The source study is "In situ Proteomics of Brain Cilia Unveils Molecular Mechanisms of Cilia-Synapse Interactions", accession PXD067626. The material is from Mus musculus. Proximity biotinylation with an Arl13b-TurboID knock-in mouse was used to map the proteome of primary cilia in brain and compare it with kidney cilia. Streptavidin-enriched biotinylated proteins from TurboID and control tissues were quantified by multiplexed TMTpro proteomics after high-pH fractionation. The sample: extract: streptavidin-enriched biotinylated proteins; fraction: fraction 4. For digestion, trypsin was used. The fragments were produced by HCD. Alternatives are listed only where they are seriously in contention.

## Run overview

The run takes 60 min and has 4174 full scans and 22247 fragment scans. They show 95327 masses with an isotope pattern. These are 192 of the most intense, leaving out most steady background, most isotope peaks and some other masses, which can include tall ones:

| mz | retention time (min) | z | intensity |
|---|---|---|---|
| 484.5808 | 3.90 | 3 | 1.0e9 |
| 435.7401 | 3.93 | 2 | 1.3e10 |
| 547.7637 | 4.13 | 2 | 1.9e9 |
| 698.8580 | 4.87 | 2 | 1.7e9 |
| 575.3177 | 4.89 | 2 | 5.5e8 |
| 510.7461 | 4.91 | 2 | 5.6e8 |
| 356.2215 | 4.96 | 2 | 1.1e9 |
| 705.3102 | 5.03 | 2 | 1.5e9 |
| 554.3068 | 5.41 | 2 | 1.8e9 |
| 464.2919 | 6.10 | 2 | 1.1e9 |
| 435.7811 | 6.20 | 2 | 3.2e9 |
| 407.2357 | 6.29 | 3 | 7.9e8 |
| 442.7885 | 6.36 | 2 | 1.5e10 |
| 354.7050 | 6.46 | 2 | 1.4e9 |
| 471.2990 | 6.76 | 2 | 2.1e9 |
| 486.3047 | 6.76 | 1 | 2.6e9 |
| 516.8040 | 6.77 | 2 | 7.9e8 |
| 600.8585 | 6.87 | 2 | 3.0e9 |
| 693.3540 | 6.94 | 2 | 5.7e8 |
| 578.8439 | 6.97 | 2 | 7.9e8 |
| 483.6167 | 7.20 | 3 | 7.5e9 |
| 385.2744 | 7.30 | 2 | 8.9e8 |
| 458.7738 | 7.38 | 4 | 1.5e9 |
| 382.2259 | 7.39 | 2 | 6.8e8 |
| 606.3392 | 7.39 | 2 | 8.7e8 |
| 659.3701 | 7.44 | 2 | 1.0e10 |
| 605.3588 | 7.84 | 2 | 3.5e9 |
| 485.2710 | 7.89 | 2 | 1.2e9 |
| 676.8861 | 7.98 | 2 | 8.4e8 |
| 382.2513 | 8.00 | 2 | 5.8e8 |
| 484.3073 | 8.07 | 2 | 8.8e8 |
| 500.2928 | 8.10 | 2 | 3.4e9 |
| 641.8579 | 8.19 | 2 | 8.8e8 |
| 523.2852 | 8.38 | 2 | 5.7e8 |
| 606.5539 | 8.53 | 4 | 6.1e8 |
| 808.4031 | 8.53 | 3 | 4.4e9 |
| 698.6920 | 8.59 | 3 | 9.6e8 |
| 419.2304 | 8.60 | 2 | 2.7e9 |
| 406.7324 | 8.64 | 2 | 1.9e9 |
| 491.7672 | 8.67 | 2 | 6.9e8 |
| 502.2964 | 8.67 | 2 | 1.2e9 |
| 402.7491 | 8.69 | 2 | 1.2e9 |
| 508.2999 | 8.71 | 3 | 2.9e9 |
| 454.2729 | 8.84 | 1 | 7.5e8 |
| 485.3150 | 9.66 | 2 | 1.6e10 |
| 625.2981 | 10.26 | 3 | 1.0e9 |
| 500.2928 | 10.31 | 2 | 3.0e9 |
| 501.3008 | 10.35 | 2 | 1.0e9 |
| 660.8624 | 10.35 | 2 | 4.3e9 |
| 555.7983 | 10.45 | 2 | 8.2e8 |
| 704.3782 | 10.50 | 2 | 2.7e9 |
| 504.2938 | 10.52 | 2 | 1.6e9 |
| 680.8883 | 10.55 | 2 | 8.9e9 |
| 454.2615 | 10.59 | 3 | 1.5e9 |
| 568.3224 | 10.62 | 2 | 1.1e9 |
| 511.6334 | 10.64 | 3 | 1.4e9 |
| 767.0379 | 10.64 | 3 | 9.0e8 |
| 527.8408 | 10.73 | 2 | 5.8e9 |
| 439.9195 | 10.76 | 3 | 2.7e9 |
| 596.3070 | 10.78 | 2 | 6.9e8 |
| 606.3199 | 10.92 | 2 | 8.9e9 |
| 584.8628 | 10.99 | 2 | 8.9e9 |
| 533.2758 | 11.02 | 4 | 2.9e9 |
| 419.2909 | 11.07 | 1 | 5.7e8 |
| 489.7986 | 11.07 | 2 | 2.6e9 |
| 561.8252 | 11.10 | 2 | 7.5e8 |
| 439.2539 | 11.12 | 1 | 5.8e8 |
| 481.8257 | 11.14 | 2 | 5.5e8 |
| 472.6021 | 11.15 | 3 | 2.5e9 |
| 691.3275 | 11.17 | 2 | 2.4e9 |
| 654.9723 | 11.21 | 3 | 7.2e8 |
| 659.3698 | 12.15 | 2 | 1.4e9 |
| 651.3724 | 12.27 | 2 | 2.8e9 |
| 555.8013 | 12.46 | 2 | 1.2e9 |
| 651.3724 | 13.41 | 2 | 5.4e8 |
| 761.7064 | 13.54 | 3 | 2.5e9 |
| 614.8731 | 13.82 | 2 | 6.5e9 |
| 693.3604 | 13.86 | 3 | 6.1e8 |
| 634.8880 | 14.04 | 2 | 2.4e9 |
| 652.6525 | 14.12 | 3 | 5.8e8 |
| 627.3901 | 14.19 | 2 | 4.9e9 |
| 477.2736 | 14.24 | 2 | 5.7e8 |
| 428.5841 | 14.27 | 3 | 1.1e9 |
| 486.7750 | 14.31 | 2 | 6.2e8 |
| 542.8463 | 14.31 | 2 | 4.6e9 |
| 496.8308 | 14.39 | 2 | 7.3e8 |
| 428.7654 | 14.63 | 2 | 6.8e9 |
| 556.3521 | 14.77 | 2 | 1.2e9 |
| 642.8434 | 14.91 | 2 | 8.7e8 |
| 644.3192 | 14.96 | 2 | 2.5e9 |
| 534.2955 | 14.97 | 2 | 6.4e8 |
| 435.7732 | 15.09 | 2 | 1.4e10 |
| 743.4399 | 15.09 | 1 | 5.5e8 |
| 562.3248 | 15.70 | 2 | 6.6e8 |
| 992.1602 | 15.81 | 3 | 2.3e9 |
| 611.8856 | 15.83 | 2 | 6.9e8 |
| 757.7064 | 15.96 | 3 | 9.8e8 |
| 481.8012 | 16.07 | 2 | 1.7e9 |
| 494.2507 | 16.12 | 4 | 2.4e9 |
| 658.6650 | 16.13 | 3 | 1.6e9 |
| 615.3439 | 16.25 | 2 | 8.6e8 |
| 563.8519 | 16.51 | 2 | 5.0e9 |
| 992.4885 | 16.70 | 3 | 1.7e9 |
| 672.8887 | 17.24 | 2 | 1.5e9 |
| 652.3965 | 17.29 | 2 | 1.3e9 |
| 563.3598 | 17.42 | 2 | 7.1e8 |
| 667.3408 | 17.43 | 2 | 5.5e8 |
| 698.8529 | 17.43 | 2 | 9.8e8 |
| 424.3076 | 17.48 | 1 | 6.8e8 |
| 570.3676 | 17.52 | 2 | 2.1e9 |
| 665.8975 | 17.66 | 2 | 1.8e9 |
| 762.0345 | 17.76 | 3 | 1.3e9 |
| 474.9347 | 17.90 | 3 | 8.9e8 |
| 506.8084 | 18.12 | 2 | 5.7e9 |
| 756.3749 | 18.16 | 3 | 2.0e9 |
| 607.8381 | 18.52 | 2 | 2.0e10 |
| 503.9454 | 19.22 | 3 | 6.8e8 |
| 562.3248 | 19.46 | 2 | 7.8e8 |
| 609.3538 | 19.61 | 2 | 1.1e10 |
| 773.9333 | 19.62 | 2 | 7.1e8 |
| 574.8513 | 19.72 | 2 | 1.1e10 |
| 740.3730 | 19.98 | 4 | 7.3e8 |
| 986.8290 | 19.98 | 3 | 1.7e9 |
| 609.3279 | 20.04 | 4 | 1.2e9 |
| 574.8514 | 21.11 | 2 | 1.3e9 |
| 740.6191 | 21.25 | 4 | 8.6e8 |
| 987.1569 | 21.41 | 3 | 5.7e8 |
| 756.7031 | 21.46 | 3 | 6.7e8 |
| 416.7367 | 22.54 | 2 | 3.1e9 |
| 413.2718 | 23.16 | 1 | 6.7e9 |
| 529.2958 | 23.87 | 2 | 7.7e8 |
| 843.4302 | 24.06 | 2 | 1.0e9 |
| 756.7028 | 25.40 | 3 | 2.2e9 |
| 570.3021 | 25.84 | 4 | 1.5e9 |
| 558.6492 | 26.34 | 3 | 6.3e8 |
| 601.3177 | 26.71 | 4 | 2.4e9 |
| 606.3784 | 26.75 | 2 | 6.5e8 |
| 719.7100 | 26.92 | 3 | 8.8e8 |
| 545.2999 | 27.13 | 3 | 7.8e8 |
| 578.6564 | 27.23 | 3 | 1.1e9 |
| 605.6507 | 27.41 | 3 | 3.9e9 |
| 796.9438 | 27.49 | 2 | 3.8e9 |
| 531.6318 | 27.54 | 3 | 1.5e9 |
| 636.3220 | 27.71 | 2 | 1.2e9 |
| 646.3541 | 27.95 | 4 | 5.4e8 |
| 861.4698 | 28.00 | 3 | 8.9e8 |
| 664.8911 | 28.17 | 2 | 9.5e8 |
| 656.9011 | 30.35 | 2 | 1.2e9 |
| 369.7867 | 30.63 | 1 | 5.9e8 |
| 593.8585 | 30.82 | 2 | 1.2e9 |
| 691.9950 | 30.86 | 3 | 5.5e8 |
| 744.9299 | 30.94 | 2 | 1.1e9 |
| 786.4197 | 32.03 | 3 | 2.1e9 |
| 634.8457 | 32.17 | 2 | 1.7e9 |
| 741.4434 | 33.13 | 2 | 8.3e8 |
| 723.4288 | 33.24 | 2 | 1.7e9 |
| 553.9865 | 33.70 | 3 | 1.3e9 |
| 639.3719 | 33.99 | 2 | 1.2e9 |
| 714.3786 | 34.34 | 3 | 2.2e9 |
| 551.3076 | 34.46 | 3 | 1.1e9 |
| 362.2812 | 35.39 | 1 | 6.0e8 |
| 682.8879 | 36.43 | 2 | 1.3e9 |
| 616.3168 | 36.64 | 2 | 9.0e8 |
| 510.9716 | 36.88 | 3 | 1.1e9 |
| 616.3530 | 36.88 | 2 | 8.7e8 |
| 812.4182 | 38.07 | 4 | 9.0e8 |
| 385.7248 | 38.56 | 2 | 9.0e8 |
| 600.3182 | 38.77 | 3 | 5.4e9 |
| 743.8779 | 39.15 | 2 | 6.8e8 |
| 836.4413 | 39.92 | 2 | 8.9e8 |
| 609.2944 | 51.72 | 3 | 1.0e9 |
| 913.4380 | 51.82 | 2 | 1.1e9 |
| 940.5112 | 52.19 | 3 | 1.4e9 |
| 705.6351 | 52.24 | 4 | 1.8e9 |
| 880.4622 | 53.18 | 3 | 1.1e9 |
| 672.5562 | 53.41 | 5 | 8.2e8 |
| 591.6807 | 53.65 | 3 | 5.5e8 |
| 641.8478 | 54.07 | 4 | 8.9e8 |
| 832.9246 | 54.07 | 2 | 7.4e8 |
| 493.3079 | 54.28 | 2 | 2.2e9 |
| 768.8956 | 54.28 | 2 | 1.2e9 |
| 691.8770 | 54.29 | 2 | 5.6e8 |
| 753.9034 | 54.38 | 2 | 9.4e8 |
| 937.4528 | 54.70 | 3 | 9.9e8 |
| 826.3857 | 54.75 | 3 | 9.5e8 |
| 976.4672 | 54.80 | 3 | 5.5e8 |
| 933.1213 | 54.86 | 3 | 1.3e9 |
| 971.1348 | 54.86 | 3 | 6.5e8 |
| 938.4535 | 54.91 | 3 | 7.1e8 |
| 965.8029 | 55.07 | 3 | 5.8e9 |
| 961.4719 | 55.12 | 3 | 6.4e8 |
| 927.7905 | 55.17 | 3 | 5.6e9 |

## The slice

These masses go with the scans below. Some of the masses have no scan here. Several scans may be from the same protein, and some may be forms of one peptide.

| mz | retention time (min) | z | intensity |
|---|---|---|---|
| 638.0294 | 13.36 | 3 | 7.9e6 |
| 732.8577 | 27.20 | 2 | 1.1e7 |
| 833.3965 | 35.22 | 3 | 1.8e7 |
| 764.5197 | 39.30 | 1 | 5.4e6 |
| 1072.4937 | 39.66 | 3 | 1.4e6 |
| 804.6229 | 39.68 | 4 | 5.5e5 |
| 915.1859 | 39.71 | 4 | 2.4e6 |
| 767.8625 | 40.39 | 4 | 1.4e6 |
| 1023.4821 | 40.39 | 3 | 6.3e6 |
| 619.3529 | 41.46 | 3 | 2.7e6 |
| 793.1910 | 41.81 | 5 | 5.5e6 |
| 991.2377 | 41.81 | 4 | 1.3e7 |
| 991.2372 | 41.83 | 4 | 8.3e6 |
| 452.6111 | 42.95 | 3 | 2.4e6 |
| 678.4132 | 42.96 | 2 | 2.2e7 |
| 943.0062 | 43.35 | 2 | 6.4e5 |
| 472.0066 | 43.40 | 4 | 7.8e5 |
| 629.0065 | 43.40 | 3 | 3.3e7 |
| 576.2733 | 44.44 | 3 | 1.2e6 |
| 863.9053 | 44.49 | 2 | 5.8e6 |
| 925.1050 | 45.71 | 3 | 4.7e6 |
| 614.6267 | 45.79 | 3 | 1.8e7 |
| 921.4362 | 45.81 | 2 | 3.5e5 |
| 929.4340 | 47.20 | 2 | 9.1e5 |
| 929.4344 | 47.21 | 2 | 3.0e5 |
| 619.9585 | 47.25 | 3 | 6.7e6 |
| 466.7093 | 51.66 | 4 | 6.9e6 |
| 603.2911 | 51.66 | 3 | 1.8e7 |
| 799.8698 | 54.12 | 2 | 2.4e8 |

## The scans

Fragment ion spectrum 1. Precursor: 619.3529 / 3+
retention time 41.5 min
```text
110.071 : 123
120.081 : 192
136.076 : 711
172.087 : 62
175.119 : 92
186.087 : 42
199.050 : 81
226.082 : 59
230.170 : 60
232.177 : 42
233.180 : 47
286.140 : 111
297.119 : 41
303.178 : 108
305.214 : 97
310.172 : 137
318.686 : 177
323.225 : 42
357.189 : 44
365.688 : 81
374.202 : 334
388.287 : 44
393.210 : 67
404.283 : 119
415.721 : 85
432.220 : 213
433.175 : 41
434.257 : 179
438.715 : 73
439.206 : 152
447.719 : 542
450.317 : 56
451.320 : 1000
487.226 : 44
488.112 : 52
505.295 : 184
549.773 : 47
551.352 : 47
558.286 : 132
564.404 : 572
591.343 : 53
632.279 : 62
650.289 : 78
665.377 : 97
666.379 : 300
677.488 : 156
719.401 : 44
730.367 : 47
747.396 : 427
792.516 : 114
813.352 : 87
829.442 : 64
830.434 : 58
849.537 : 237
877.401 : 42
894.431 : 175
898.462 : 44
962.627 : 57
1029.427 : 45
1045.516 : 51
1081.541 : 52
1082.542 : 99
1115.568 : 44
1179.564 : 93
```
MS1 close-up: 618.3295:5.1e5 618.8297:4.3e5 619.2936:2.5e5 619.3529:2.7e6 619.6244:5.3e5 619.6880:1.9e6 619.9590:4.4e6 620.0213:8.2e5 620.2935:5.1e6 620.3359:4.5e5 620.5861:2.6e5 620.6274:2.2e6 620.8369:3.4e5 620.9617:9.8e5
Match: [+304.2071]-EANQM[+15.9949]LGDLIK[+304.2071]
Reliability: 0.99
Not ruled out: none in contention
From: Pyruvate carboxylase, mitochondrial (Pc, Q05920)
Peak labels:
286.140 int LGD
305.214 whole tag
433.175 int M[+15.9949]LGD
434.257 b1
451.320 y1
505.295 b2
564.404 y2
591.343 a3
677.488 y3
719.401 a4
730.367 b4-17
747.396 b4
792.516 y4
830.434 b5-64
849.537 y5
877.401 b5-17
894.431 b5
962.627 y6
1115.568 b8-64
1179.564 b8

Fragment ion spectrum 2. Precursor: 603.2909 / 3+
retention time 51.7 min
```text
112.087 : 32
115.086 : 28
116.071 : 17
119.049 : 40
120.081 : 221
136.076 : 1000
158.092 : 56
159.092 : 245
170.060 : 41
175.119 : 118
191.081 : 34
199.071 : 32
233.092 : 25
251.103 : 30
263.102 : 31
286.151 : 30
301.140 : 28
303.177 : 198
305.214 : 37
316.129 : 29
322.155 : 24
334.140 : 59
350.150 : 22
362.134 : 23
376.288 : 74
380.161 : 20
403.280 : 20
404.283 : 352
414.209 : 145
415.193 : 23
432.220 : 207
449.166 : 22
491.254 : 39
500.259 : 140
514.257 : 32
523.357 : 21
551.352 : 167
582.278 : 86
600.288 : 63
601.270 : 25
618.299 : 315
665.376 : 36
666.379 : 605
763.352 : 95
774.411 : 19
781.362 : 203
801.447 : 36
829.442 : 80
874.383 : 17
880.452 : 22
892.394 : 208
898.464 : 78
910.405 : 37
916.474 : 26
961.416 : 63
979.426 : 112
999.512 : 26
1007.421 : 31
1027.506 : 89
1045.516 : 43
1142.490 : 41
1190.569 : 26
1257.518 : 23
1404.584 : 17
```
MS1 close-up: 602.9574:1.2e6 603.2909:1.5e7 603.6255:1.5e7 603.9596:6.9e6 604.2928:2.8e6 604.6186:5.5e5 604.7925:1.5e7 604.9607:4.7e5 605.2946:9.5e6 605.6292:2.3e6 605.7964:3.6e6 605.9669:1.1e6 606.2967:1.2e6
Match: [+304.2071]-VFDYSE[-18.0106]YWEGAR
Reliability: 0.50
Not ruled out: [+304.2071]-VFDYS[-18.0106]EYWEGAR, 0.40
From: Pyruvate carboxylase, mitochondrial (Pc, Q05920)
Peak labels for the leading candidate:
112.087 Imm-R-17
120.081 Imm-F
136.076 Imm-Y
158.092 y1-17
159.092 Imm-W
175.119 y1
199.071 int SE[-18.0106]
233.092 int YS-18
251.103 int YS
263.102 int FD
286.151 y3-17
301.140 y5-17(2+)
303.177 y3
305.214 whole tag
316.129 int WE
322.155 int YW-28
350.150 int YW
362.134 int YSE[-18.0106]
376.288 a1
404.283 b1
414.209 y4-18
415.193 y4-17
432.220 y4
523.357 a2
551.352 b2
600.288 y5-18
601.270 y5-17
618.299 y5
666.379 b3
763.352 y6-18
781.362 y6
801.447 a4
829.442 b4
874.383 y7-18
892.394 y7
898.464 b5-18
916.474 b5
961.416 y8-18
979.426 y8
999.512 a6
1027.506 b6
1142.490 y9
1190.569 b7
1257.518 y10
1404.584 y11

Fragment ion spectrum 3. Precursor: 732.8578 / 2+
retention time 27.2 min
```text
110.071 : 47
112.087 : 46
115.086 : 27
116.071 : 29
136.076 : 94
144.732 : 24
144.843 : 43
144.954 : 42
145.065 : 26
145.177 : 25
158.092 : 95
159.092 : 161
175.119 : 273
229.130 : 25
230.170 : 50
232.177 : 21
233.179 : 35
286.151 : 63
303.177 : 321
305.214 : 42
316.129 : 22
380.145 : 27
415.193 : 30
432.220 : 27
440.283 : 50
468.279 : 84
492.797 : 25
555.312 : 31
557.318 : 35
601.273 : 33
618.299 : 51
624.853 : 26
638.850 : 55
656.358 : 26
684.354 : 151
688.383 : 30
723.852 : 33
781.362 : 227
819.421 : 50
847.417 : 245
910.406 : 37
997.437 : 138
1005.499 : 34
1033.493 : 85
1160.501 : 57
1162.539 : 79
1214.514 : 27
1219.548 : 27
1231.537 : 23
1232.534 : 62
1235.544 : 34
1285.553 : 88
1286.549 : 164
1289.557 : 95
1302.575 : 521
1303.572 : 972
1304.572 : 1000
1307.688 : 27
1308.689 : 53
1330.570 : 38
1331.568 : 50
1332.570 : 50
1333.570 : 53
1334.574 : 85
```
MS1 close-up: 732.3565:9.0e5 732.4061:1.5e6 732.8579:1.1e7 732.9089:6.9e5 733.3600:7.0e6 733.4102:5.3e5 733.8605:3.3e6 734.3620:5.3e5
Match: [+304.2071]-YSEYWEGAR
Reliability: 0.99
Not ruled out: none in contention
From: Pyruvate carboxylase, mitochondrial (Pc, Q05920)
Peak labels:
112.087 Imm-R-17
136.076 Imm-Y
158.092 y1-17
159.092 Imm-W
175.119 y1
229.130 y2-17
286.151 y3-17
303.177 y3
305.214 whole tag
380.145 int SEY
415.193 y4-17
432.220 y4
440.283 a1
468.279 b1
555.312 b2
601.273 y5-17
618.299 y5
656.358 a3
684.354 b3
723.852 precursor-18(2+)
781.362 y6
819.421 a4
847.417 b4
910.406 y7
997.437 y8
1005.499 a5
1033.493 b5
1162.539 b6
1219.548 b7

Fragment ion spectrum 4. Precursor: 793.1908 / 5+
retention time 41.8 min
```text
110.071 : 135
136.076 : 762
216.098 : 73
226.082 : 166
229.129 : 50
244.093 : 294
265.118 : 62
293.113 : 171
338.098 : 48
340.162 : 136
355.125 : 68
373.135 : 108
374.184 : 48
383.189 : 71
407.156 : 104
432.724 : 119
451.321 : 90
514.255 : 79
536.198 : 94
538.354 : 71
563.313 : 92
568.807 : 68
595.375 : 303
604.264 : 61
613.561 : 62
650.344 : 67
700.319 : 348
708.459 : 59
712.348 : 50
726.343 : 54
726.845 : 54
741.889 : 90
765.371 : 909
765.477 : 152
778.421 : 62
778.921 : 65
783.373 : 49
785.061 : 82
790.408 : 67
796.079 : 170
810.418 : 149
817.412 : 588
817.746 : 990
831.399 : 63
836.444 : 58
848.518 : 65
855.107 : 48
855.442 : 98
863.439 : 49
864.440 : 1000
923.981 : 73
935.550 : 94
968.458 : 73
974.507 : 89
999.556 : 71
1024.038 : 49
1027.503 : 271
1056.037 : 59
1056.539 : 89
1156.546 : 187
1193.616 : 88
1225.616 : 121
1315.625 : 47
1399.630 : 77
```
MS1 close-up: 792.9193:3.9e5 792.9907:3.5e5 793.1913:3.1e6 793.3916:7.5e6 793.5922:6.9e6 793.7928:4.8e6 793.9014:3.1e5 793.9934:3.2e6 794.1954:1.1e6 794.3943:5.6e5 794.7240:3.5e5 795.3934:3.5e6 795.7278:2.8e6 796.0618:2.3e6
Match: [+304.2071]-SGNSDVYENEIPGGQYTNLHFQAHSM[+15.9949]GLGSK[+304.2071]
Reliability: 0.99
Not ruled out: none in contention
From: Pyruvate carboxylase, mitochondrial (Pc, Q05920)
Peak labels:
110.071 Imm-H
136.076 Imm-Y
216.098 int TN
226.082 int EN-18
244.093 int EN
265.118 int YT
293.113 int YE
340.162 int PGGQ
355.125 int ENE-18
373.135 int ENE
407.156 int YEN
451.321 y1
536.198 int YENE
538.354 y2
563.313 b3
568.807 y8(2+)
595.375 y3
650.344 b4
708.459 y4
741.889 y11(2+)
765.371 b5
765.477 y5
778.421 y12-64(2+)
778.921 y12-64(2+) iso1
785.061 y19(3+)
810.418 y12(2+)
817.412 y20(3+)
817.746 y20(3+) iso1
836.444 a6
848.518 y6-64
855.107 y21(3+)
855.442 y21(3+) iso1
864.440 b6
923.981 y14(2+)
935.550 y7-64
974.507 y15(2+)
999.556 y7
1024.038 y16-64(2+)
1027.503 b7
1056.037 y16(2+)
1056.539 y16(2+) iso1
1156.546 b8
1193.616 y20-64(2+)
1225.616 y20(2+)
1399.630 b10

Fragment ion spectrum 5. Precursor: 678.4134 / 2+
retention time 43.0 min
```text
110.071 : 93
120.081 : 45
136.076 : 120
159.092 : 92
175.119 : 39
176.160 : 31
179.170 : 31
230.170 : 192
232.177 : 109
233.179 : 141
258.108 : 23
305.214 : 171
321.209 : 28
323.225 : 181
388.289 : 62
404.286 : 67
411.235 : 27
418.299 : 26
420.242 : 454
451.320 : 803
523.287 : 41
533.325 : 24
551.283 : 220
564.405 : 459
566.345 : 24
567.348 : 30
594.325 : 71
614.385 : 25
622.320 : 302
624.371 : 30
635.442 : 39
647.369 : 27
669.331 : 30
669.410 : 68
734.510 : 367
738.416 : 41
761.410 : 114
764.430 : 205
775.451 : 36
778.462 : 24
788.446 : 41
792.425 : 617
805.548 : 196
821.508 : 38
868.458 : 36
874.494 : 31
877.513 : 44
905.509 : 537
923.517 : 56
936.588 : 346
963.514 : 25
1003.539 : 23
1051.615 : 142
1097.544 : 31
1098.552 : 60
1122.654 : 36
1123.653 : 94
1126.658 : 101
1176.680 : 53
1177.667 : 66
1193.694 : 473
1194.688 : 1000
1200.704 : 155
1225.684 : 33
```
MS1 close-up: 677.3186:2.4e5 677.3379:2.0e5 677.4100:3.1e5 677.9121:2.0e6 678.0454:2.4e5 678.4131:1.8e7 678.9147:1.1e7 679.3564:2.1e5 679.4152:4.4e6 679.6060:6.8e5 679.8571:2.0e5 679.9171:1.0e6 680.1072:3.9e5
Match: [+304.2071]-DMAGLLK[+304.2071]
Reliability: 0.95
Not ruled out: none in contention
From: Pyruvate carboxylase, mitochondrial (Pc, Q05920)
Peak labels:
305.214 whole tag
420.242 b1
451.320 y1
523.287 a2
551.283 b2
564.405 y2
594.325 a3
622.320 b3
669.410 precursor-18(2+)
734.510 y4
764.430 a5
792.425 b5
805.548 y5
877.513 a6
905.509 b6
936.588 y6

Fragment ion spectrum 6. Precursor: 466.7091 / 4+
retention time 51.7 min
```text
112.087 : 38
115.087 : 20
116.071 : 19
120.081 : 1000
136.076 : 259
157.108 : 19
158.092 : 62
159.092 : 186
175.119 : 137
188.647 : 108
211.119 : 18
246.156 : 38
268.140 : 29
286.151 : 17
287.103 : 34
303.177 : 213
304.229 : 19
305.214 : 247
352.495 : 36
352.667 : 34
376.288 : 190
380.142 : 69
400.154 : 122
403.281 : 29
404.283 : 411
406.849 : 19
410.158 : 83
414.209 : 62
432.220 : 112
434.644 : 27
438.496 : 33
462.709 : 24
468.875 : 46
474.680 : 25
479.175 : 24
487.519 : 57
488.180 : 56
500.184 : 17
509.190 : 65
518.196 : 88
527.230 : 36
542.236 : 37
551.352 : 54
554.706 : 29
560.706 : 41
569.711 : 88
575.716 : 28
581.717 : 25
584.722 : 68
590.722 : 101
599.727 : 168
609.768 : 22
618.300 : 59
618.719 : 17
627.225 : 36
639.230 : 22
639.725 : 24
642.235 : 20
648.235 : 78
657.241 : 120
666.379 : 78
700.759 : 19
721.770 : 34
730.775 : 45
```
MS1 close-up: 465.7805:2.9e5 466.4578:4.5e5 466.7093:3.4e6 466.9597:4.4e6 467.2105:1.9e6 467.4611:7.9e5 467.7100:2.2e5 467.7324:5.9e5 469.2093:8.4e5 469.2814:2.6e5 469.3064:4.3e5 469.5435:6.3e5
Against scan 3, this peptide measures about 399.11 Da heavier. Shared peaks include scan 3's y1, y3, y4 and y5.
Match: [+304.2071]-VFDYSEYWEGAR with a calcium ion in place of two protons (+37.947 Da) (unlocalised)
Reliability: 0.90
Not ruled out: none in contention
From: Pyruvate carboxylase, mitochondrial (Pc, Q05920)
Peak labels:
112.087 Imm-R-17
120.081 Imm-F
136.076 Imm-Y
157.108 y1-18
158.092 y1-17
159.092 Imm-W
175.119 y1
246.156 y2
286.151 y3-17
303.177 y3
305.214 whole tag
376.288 a1
404.283 b1
414.209 y4-18
432.220 y4
474.680 y7(2+)
509.190 y8-18(2+)
518.196 y8(2+)
551.352 b2
590.722 y9-18(2+)
599.727 y9(2+)
618.300 y5
648.235 y10-18(2+)
657.241 y10(2+)
666.379 b3
721.770 y11-18(2+)
730.775 y11(2+)

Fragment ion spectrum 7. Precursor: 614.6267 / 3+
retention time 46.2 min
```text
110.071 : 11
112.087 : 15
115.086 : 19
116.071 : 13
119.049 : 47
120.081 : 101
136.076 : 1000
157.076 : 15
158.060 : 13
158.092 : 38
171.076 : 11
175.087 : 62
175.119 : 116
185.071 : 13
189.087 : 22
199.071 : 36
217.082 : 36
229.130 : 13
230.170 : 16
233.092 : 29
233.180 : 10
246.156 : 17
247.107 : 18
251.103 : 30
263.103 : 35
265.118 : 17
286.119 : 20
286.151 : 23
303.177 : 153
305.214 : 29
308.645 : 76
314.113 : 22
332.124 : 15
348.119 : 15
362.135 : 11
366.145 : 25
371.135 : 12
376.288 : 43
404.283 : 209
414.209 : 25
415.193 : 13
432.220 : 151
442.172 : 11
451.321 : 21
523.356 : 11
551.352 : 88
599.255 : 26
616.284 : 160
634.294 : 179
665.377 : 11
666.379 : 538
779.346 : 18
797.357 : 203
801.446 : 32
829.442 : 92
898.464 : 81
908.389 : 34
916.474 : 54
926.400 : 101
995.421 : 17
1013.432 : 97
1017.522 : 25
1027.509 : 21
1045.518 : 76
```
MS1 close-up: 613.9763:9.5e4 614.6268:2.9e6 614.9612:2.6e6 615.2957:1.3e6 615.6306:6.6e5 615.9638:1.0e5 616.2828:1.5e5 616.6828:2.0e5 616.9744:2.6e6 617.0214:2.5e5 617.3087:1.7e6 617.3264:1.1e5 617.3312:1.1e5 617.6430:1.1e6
Compared with scan 6, the neutral mass is about 21.95 Da lighter. Recurring here: that scan's b1, b2, b3, y1, y2, y3 and y4.
Match: [+304.2071]-VFDYSEYW[+15.9949]EGAR
Reliability: 0.90
Not ruled out: none in contention
From: Pyruvate carboxylase, mitochondrial (Pc, Q05920)
Peak labels:
112.087 Imm-R-17
120.081 Imm-F
136.076 Imm-Y
158.092 y1-17
175.119 y1
189.087 int SE-28
199.071 int SE-18
217.082 int SE
229.130 y2-17
233.092 int YS-18
246.156 y2
251.103 int YS
263.103 int FD
286.151 y3-17
303.177 y3
305.214 whole tag
308.645 y5-18(2+)
314.113 int W[+15.9949]E-18
332.124 int W[+15.9949]E
366.145 int YW[+15.9949]
376.288 a1
404.283 b1
414.209 y4-18
415.193 y4-17
432.220 y4
523.356 a2
551.352 b2
616.284 y5-18
634.294 y5
666.379 b3
779.346 y6-18
797.357 y6
801.446 a4
829.442 b4
898.464 b5-18
908.389 y7-18
916.474 b5
926.400 y7
995.421 y8-18
1013.432 y8
1017.522 a6
1027.509 b6-18
1045.518 b6

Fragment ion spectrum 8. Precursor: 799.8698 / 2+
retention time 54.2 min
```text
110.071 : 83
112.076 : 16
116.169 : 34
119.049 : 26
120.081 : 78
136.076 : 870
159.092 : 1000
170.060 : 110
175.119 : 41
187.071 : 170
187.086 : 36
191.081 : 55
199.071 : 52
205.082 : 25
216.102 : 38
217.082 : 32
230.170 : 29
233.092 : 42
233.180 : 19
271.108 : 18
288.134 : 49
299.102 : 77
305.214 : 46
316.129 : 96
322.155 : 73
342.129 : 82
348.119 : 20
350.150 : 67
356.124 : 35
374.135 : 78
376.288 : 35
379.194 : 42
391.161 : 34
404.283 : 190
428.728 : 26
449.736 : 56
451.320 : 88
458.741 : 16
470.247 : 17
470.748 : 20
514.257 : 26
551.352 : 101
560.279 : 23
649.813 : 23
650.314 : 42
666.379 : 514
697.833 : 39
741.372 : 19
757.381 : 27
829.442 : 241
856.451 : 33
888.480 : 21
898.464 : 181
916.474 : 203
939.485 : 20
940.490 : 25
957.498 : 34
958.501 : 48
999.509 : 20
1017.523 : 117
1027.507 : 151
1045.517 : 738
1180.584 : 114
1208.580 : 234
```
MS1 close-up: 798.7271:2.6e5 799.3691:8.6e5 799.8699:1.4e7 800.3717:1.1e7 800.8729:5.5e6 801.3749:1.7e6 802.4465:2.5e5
Relative to scan 7, this peptide measures about 243.13 Da lighter. The peaks in common include that scan's b1, b2, b3, b4, b5 and b6. Moved by the same mass: scan 7's y5 to 391.161 (y3 here).
Match: [+304.2071]-VFDYSEYWEG
Reliability: 0.99
Not ruled out: none in contention
From: Pyruvate carboxylase, mitochondrial (Pc, Q05920)
Peak labels:
120.081 Imm-F
136.076 Imm-Y
159.092 Imm-W
187.071 y2-18
199.071 int SE-18
205.082 y2
217.082 int SE
288.134 int WE-28
305.214 whole tag
316.129 int WE
322.155 int YW-28
350.150 int YW
376.288 a1
391.161 y3
404.283 b1
551.352 b2
666.379 b3
829.442 b4
888.480 a5
898.464 b5-18
916.474 b5
1017.523 a6
1027.507 b6-18
1045.517 b6
1180.584 a7
1208.580 b7

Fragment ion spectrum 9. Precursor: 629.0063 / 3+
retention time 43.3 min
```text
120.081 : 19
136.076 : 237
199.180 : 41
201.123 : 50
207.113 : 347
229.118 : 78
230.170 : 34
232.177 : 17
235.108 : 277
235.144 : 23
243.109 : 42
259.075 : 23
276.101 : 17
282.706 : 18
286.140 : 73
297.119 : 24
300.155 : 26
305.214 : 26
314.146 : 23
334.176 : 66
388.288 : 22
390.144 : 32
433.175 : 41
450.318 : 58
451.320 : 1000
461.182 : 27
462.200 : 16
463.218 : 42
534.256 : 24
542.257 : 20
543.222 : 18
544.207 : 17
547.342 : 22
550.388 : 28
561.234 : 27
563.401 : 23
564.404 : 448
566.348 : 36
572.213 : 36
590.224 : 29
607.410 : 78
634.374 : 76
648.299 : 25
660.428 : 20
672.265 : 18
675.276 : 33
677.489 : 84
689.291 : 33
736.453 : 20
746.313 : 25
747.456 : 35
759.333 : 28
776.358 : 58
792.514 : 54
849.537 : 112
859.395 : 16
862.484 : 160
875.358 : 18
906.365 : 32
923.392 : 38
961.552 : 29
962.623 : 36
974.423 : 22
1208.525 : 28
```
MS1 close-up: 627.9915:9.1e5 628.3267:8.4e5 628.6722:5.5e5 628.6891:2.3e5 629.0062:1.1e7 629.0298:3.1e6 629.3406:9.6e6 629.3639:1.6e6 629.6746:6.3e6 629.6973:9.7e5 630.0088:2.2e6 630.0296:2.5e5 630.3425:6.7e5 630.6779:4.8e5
Against scan 1, the neutral mass is about 28.96 Da heavier. Shared peaks include that scan's y1, y2, y3, y4, y5 and y6. Moved by the same mass: scan 1's b1 to 463.218 (b4 here), b2 to 534.256 (b5 here), b4 to 776.358 (b7 here), b5 to 923.392 (b8 here), b8 to 1208.525 (b11 here).
Match: AYVEANQM[+15.9949]LGDLIK[+304.2071]
Reliability: 0.99
Not ruled out: none in contention
From: Pyruvate carboxylase, mitochondrial (Pc, Q05920)
Peak labels:
136.076 Imm-Y
201.123 int VE-28
207.113 a2
229.118 int VE
235.108 b2
243.109 int NQ
276.101 int QM[+15.9949]
282.706 y2(2+)
286.140 int LGD
300.155 int VEA
305.214 whole tag
314.146 int ANQ
334.176 b3
390.144 int NQM[+15.9949]
433.175 int M[+15.9949]LGD
451.320 y1
461.182 int ANQM[+15.9949]
463.218 b4
534.256 b5
564.404 y2
648.299 b6
677.489 y3
759.333 b7-17
776.358 b7
792.514 y4
849.537 y5
859.395 b8-64
906.365 b8-17
923.392 b8
962.623 y6
1208.525 b11

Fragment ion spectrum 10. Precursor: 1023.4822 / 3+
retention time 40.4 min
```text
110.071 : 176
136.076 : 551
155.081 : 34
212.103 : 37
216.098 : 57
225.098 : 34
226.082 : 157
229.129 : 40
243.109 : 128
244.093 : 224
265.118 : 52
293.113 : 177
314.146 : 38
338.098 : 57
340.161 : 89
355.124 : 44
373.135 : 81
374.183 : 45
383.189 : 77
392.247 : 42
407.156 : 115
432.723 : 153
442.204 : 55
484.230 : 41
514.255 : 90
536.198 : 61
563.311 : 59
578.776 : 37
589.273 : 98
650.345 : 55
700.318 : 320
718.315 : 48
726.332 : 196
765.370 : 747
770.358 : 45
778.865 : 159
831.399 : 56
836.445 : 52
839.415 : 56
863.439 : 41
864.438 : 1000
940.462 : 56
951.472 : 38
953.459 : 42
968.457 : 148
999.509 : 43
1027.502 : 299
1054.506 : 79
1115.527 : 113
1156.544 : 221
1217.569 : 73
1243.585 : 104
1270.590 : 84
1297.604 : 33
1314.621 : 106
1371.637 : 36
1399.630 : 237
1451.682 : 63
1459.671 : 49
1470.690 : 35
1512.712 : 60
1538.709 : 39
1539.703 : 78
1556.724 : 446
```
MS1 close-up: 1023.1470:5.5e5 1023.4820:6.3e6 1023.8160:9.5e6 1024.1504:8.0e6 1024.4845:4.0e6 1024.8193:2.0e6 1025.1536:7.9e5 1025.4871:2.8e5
Compared with scan 4, this peptide measures about 893.49 Da lighter. Shared peaks include that scan's b3, b4, b5, b6, b7, b8 and b10. Shifted by that mass, divided by the ion's charge: scan 4's y20(2+) to 778.865 (y14(2+) here).
Match: [+304.2071]-SGNSDVYENEIPGGQYTNLHFQAHS
Reliability: 0.99
Not ruled out: none in contention
From: Pyruvate carboxylase, mitochondrial (Pc, Q05920)
Peak labels:
110.071 Imm-H
136.076 Imm-Y
155.081 int PG
212.103 int PGG
216.098 int TN
225.098 y2-18
226.082 int EN-18
243.109 y2
244.093 int EN
265.118 int YT
293.113 int YE
314.146 y3
340.161 int PGGQ
355.124 int ENE-18
373.135 int ENE
392.247 b1
407.156 int YEN
442.204 y4
484.230 int HFQA
536.198 int YENE
563.311 b3
589.273 y5
650.345 b4
726.332 y6
765.370 b5
770.358 y14-17(2+)
778.865 y14(2+)
836.445 a6
839.415 y7
864.438 b6
953.459 y8
999.509 a7
1027.502 b7
1054.506 y9
1156.544 b8
1217.569 y10
1270.590 b9
1371.637 a10
1399.630 b10
1459.671 y13
1512.712 b11
1538.709 y14-18
1539.703 y14-17
1556.724 y14

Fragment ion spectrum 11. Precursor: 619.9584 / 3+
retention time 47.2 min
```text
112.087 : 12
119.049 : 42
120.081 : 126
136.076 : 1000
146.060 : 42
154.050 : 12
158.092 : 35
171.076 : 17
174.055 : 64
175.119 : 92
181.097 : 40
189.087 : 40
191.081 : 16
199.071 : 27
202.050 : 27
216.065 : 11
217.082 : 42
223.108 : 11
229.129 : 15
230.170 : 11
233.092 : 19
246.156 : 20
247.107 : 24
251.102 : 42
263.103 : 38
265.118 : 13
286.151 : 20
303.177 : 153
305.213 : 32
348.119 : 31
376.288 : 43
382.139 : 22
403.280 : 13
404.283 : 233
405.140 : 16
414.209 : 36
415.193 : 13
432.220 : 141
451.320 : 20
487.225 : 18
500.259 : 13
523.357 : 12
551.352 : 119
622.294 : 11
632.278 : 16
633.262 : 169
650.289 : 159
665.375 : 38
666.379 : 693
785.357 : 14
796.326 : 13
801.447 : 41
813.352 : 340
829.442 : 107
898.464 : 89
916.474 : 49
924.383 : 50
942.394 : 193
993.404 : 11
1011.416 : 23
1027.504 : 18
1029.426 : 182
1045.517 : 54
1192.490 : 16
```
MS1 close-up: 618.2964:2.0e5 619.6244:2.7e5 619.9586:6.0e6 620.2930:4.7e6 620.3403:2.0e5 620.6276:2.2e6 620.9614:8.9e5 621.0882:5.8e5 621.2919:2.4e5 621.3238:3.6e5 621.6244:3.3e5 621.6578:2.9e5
Compared with scan 6, this peptide measures about 5.95 Da lighter. Shared peaks include that scan's b1, b2, b3, y1, y2, y3 and y4.
Match: [+304.2071]-VFDYSEYW[+31.9898]EGAR
Reliability: 0.90
Not ruled out: none in contention
From: Pyruvate carboxylase, mitochondrial (Pc, Q05920)
Peak labels:
112.087 Imm-R-17
120.081 Imm-F
136.076 Imm-Y
158.092 y1-17
175.119 y1
189.087 int SE-28
199.071 int SE-18
217.082 int SE
223.108 int YS-28
229.129 y2-17
233.092 int YS-18
246.156 y2
251.102 int YS
263.103 int FD
286.151 y3-17
303.177 y3
305.213 whole tag
348.119 int W[+31.9898]E
376.288 a1
382.139 int YW[+31.9898]
404.283 b1
405.140 int W[+31.9898]EG
414.209 y4-18
415.193 y4-17
432.220 y4
523.357 a2
551.352 b2
632.278 y5-18
633.262 y5-17
650.289 y5
666.379 b3
796.326 y6-17
801.447 a4
813.352 y6
829.442 b4
898.464 b5-18
916.474 b5
924.383 y7-18
942.394 y7
1011.416 y8-18
1027.504 b6-18
1029.426 y8
1045.517 b6
1192.490 y9

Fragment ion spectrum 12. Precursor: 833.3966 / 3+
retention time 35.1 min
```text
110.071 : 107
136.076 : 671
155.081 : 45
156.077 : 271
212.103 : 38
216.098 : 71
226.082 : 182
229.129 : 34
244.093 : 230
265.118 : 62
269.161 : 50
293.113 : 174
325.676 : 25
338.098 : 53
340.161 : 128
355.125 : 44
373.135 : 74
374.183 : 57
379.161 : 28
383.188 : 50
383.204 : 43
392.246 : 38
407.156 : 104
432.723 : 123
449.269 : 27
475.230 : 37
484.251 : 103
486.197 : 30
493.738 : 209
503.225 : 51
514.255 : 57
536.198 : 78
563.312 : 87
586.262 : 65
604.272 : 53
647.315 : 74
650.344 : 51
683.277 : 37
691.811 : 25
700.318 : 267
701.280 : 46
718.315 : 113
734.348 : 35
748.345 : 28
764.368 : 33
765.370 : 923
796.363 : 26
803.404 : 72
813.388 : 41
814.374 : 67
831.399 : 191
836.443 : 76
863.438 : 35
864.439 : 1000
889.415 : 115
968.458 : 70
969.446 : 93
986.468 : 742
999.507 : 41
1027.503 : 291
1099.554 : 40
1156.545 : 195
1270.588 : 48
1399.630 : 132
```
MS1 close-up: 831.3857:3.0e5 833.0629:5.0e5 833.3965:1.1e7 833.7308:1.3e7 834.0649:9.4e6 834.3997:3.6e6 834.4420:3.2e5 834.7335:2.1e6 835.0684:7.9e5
Against scan 10, this peptide measures about 570.26 Da lighter. The peaks in common include that scan's b3, b4, b5, b6, b7, b8, b9 and b10. Moved by the same mass: that scan's y6 to 156.077 (y1 here), y7 to 269.161 (y2 here), y8 to 383.204 (y3 here), y9 to 484.251 (y4 here), y10 to 647.315 (y5 here).
Match: [+304.2071]-SGNSDVYENEIPGGQYTNLH
Reliability: 0.99
Not ruled out: none in contention
From: Pyruvate carboxylase, mitochondrial (Pc, Q05920)
Peak labels:
110.071 Imm-H
136.076 Imm-Y
155.081 int PG
156.077 y1
212.103 int PGG
216.098 int TN
226.082 int EN-18
244.093 int EN
265.118 int YT
269.161 y2
293.113 int YE
340.161 int PGGQ
355.125 int ENE-18
373.135 int ENE
379.161 int YTN
383.204 y3
392.246 b1
407.156 int YEN
449.269 b2
484.251 y4
493.738 y9(2+)
503.225 int PGGQY
536.198 int YENE
563.312 b3
604.272 int PGGQYT
647.315 y5
650.344 b4
748.345 b5-17
765.370 b5
836.443 a6
864.439 b6
889.415 y8
969.446 y9-17
986.468 y9
999.507 a7
1027.503 b7
1099.554 y10
1156.545 b8
1270.588 b9
1399.630 b10

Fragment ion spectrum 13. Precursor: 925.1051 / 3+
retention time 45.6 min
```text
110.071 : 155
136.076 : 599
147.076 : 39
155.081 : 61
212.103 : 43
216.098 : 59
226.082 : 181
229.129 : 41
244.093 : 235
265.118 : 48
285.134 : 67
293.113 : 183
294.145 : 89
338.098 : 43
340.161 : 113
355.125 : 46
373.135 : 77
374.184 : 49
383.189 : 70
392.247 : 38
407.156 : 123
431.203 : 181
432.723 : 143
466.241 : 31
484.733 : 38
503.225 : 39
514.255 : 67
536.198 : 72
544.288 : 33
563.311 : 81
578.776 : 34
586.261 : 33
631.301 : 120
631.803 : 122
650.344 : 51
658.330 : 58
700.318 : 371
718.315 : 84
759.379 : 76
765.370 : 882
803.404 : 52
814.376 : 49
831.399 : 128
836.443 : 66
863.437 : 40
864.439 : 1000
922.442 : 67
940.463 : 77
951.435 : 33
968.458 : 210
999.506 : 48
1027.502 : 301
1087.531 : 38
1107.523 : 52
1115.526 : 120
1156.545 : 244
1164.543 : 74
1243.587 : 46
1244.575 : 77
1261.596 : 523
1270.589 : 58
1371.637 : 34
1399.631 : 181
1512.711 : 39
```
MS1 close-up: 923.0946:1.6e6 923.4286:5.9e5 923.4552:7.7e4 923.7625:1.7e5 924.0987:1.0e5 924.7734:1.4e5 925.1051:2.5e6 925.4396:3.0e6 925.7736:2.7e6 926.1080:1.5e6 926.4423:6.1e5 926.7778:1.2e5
Relative to scan 12, the neutral mass is about 275.13 Da heavier. Shared peaks include that scan's b3, b4, b5, b6, b7, b8, b9 and b10. Moved by the same mass: scan 12's y1 to 431.203 (y3 here), y2 to 544.288 (y4 here), y3 to 658.330 (y5 here), y4 to 759.379 (y6 here), y5 to 922.442 (y7 here).
Match: [+304.2071]-SGNSDVYENEIPGGQYTNLHFQ
Reliability: 0.99
Not ruled out: none in contention
From: Pyruvate carboxylase, mitochondrial (Pc, Q05920)
Peak labels:
110.071 Imm-H
136.076 Imm-Y
147.076 y1
155.081 int PG
212.103 int PGG
216.098 int TN
226.082 int EN-18
244.093 int EN
265.118 int YT
285.134 int HF
293.113 int YE
294.145 y2
340.161 int PGGQ
355.125 int ENE-18
373.135 int ENE
392.247 b1
407.156 int YEN
431.203 y3
466.241 int TNLH
503.225 int PGGQY
536.198 int YENE
544.288 y4
563.311 b3
631.301 y11(2+)
631.803 y11(2+) iso1
650.344 b4
658.330 y5
759.379 y6
765.370 b5
836.443 a6
864.439 b6
922.442 y7
999.506 a7
1027.502 b7
1107.523 y9
1156.545 b8
1164.543 y10
1243.587 y11-18
1244.575 y11-17
1261.596 y11
1270.589 b9
1371.637 a10
1399.631 b10
1512.711 b11

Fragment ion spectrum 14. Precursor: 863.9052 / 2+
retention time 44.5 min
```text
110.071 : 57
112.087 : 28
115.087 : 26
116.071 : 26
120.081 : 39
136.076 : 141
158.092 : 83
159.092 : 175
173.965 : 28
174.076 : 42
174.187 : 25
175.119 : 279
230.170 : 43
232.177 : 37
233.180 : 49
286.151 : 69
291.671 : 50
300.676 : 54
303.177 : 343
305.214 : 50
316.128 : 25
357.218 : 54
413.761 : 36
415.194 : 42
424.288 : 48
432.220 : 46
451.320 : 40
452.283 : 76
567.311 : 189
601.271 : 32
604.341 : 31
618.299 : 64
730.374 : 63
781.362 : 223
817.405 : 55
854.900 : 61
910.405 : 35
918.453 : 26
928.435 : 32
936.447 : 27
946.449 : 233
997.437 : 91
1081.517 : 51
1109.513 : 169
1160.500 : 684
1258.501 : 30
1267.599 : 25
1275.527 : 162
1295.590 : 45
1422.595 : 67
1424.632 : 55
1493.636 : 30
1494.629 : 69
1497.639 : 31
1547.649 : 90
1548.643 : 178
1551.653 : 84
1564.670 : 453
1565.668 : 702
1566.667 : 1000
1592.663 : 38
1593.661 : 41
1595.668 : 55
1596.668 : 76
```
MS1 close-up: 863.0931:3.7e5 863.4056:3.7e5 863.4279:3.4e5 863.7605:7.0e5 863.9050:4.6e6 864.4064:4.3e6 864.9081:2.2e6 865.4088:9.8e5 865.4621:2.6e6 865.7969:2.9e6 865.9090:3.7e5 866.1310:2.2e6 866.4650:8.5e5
Against scan 3, the neutral mass is about 262.09 Da heavier. Shared peaks include scan 3's y1, y3, y4, y5, y6, y7 and y8. Moved by the same mass: scan 3's b1 to 730.374 (b3 here), b2 to 817.405 (b4 here), b3 to 946.449 (b5 here), b4 to 1109.513 (b6 here), b5 to 1295.590 (b7 here).
Match: [+304.2071]-FDYSEYWEGAR
Reliability: 0.99
Not ruled out: none in contention
From: Pyruvate carboxylase, mitochondrial (Pc, Q05920)
Peak labels:
112.087 Imm-R-17
120.081 Imm-F
136.076 Imm-Y
158.092 y1-17
159.092 Imm-W
175.119 y1
286.151 y3-17
303.177 y3
305.214 whole tag
316.128 int WE
415.194 y4-17
424.288 a1
432.220 y4
452.283 b1
567.311 b2
601.271 y5-17
618.299 y5
730.374 b3
781.362 y6
817.405 b4
854.900 precursor-18(2+)
910.405 y7
918.453 a5
928.435 b5-18
946.449 b5
997.437 y8
1081.517 a6
1109.513 b6
1160.500 y9
1258.501 y10-17
1267.599 a7
1275.527 y10
1295.590 b7
1424.632 b8

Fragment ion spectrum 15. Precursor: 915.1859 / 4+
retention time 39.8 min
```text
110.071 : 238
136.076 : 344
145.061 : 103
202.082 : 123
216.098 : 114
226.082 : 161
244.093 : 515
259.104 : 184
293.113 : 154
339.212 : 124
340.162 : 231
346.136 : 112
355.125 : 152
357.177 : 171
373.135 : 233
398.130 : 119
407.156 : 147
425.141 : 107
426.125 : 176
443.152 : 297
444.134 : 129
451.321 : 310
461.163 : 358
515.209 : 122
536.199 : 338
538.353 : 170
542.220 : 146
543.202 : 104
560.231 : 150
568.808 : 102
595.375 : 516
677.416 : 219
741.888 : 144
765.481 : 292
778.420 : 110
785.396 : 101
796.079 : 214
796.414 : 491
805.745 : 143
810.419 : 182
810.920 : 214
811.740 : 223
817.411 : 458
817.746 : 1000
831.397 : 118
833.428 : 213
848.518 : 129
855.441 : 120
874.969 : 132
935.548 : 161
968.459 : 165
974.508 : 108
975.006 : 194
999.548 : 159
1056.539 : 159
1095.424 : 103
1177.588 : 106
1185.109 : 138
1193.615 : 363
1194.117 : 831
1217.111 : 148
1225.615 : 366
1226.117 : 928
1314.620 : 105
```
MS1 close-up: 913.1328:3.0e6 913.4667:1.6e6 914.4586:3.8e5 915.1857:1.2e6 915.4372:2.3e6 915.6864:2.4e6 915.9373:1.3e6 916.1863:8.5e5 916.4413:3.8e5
Relative to scan 4, the neutral mass is about 304.20 Da lighter. The peaks in common include that scan's y5, y7, y8(2+), y11(2+), y12(2+), y15(2+), y20(2+) and y20(3+). Shifted by that mass: that scan's b3 to 259.104, b4 to 346.136, b5 to 461.163, b6 to 560.231, b10 to 1095.424.
Match: SGNSDVYENEIPGGQYTNLHFQAHSM[+15.9949]GLGSK[+304.2071]
Reliability: 0.99
Not ruled out: none in contention
From: Pyruvate carboxylase, mitochondrial (Pc, Q05920)
Peak labels:
110.071 Imm-H
136.076 Imm-Y
145.061 b2
259.104 b3
340.162 int PGGQ
346.136 b4
355.125 int ENE-18
357.177 int NEI
373.135 int ENE
407.156 int YEN
443.152 b5-18
444.134 b5-17
451.321 y1
461.163 b5
536.199 int YENE
538.353 y2
542.220 b6-18
543.202 b6-17
560.231 b6
568.808 y8(2+)
595.375 y3
741.888 y11(2+)
765.481 y5
778.420 y12-64(2+)
810.419 y12(2+)
810.920 y12(2+) iso1
817.411 y20(3+)
817.746 y20(3+) iso1
848.518 y6-64
935.548 y7-64
974.508 y15(2+)
975.006 y15(2+) iso1
999.548 y7
1095.424 b10
1193.615 y20-64(2+)
1194.117 y20-64(2+) iso1
1217.111 y20-17(2+)
1225.615 y20(2+)
1226.117 y20(2+) iso1

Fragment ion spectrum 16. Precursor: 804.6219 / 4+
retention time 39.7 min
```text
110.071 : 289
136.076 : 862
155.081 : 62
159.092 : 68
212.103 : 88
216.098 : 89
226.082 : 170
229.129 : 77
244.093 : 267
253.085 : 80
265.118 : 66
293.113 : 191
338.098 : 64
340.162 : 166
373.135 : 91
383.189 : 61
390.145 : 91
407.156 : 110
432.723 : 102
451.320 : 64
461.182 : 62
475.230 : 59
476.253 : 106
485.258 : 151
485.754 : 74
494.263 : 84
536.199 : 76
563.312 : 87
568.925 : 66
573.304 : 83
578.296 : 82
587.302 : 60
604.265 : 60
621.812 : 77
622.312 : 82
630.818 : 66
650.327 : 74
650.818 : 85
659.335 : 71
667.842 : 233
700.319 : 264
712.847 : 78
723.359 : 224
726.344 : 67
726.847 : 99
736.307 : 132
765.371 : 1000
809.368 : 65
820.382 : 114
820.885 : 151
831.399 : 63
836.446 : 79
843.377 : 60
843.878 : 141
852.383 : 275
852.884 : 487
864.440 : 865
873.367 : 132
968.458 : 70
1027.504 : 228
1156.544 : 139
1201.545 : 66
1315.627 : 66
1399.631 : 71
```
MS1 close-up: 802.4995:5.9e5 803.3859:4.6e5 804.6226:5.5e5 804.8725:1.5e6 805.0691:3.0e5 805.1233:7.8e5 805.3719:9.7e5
Against scan 4, this peptide measures about 746.46 Da lighter. Recurring here: scan 4's b3, b5, b6, b7, b8 and b10. Shifted by that mass, divided by the ion's charge: scan 4's y20(2+) to 852.383 (y15(2+) here).
Match: [+304.2071]-SGNSDVYENEIPGGQYTNLHFQAHSM[+15.9949]
Reliability: 0.95
Not ruled out: [+304.2071]-SGNSDVYENEIPGGQYTNLHFQAH[+15.9949]SM, 0.05
From: Pyruvate carboxylase, mitochondrial (Pc, Q05920)
Peak labels for the leading candidate:
110.071 Imm-H
136.076 Imm-Y
155.081 int PG
212.103 int PGG
216.098 int TN
226.082 int EN-18
244.093 int EN
253.085 y2
265.118 int YT
293.113 int YE
340.162 int PGGQ
373.135 int ENE
390.145 y3
407.156 int YEN
461.182 y4
536.199 int YENE
563.312 b3
736.307 y6
765.371 b5
809.368 y7-64
820.382 y15-64(2+)
820.885 y15-64(2+) iso1
836.446 a6
843.377 y15-18(2+)
843.878 y15-17(2+)
852.383 y15(2+)
852.884 y15(2+) iso1
864.440 b6
873.367 y7
1027.504 b7
1156.544 b8
1201.545 y10
1399.631 b10

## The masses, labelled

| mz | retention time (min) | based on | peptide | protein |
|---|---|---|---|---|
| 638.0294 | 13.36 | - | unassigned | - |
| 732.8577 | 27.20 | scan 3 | [+304.2071]-YSEYWEGAR | Pc |
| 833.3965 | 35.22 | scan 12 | [+304.2071]-SGNSDVYENEIPGGQYTNLH | Pc |
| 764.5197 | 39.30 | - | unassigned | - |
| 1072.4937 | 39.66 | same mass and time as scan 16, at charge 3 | [+304.2071]-SGNSDVYENEIPGGQYTNLHFQAHSM[+15.9949] (site uncertain) | Pc |
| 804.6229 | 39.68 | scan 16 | [+304.2071]-SGNSDVYENEIPGGQYTNLHFQAHSM[+15.9949] (site uncertain) | Pc |
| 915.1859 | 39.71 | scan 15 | SGNSDVYENEIPGGQYTNLHFQAHSM[+15.9949]GLGSK[+304.2071] | Pc |
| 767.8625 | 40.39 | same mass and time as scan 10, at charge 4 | [+304.2071]-SGNSDVYENEIPGGQYTNLHFQAHS | Pc |
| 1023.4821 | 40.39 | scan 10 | [+304.2071]-SGNSDVYENEIPGGQYTNLHFQAHS | Pc |
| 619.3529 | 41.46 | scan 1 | [+304.2071]-EANQM[+15.9949]LGDLIK[+304.2071] | Pc |
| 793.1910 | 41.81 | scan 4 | [+304.2071]-SGNSDVYENEIPGGQYTNLHFQAHSM[+15.9949]GLGSK[+304.2071] | Pc |
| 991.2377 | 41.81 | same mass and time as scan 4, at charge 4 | [+304.2071]-SGNSDVYENEIPGGQYTNLHFQAHSM[+15.9949]GLGSK[+304.2071] | Pc |
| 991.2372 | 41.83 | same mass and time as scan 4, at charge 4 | [+304.2071]-SGNSDVYENEIPGGQYTNLHFQAHSM[+15.9949]GLGSK[+304.2071] | Pc |
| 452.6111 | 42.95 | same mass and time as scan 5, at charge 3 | [+304.2071]-DMAGLLK[+304.2071] | Pc |
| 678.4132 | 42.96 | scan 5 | [+304.2071]-DMAGLLK[+304.2071] | Pc |
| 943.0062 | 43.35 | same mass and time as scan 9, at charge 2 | AYVEANQM[+15.9949]LGDLIK[+304.2071] | Pc |
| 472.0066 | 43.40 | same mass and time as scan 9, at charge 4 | AYVEANQM[+15.9949]LGDLIK[+304.2071] | Pc |
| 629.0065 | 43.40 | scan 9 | AYVEANQM[+15.9949]LGDLIK[+304.2071] | Pc |
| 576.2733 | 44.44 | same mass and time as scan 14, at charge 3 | [+304.2071]-FDYSEYWEGAR | Pc |
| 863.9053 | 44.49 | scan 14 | [+304.2071]-FDYSEYWEGAR | Pc |
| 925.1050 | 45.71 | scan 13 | [+304.2071]-SGNSDVYENEIPGGQYTNLHFQ | Pc |
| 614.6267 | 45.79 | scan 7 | [+304.2071]-VFDYSEYW[+15.9949]EGAR | Pc |
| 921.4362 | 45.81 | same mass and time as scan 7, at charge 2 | [+304.2071]-VFDYSEYW[+15.9949]EGAR | Pc |
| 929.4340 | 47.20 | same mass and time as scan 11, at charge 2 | [+304.2071]-VFDYSEYW[+31.9898]EGAR | Pc |
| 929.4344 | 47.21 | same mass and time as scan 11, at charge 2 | [+304.2071]-VFDYSEYW[+31.9898]EGAR | Pc |
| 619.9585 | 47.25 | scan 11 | [+304.2071]-VFDYSEYW[+31.9898]EGAR | Pc |
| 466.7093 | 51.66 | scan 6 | [+304.2071]-VFDYSEYWEGAR with a calcium ion in place of two protons (+37.947 Da) (unlocalised) | Pc |
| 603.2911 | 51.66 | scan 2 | [+304.2071]-VFDYSE[-18.0106]YWEGAR (site uncertain) | Pc |
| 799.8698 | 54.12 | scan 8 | [+304.2071]-VFDYSEYWEG | Pc |

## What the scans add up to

- Scans 1, 2, 3, 4, 5, 6, 7, 8, 9, 10, 11, 12, 13, 14, 15 and 16: 12 peptides of Pyruvate carboxylase, mitochondrial (Pc, Q05920). These scans cover residues 742-748, 831-842, 856-886 and 893-906 of its 1178 residues.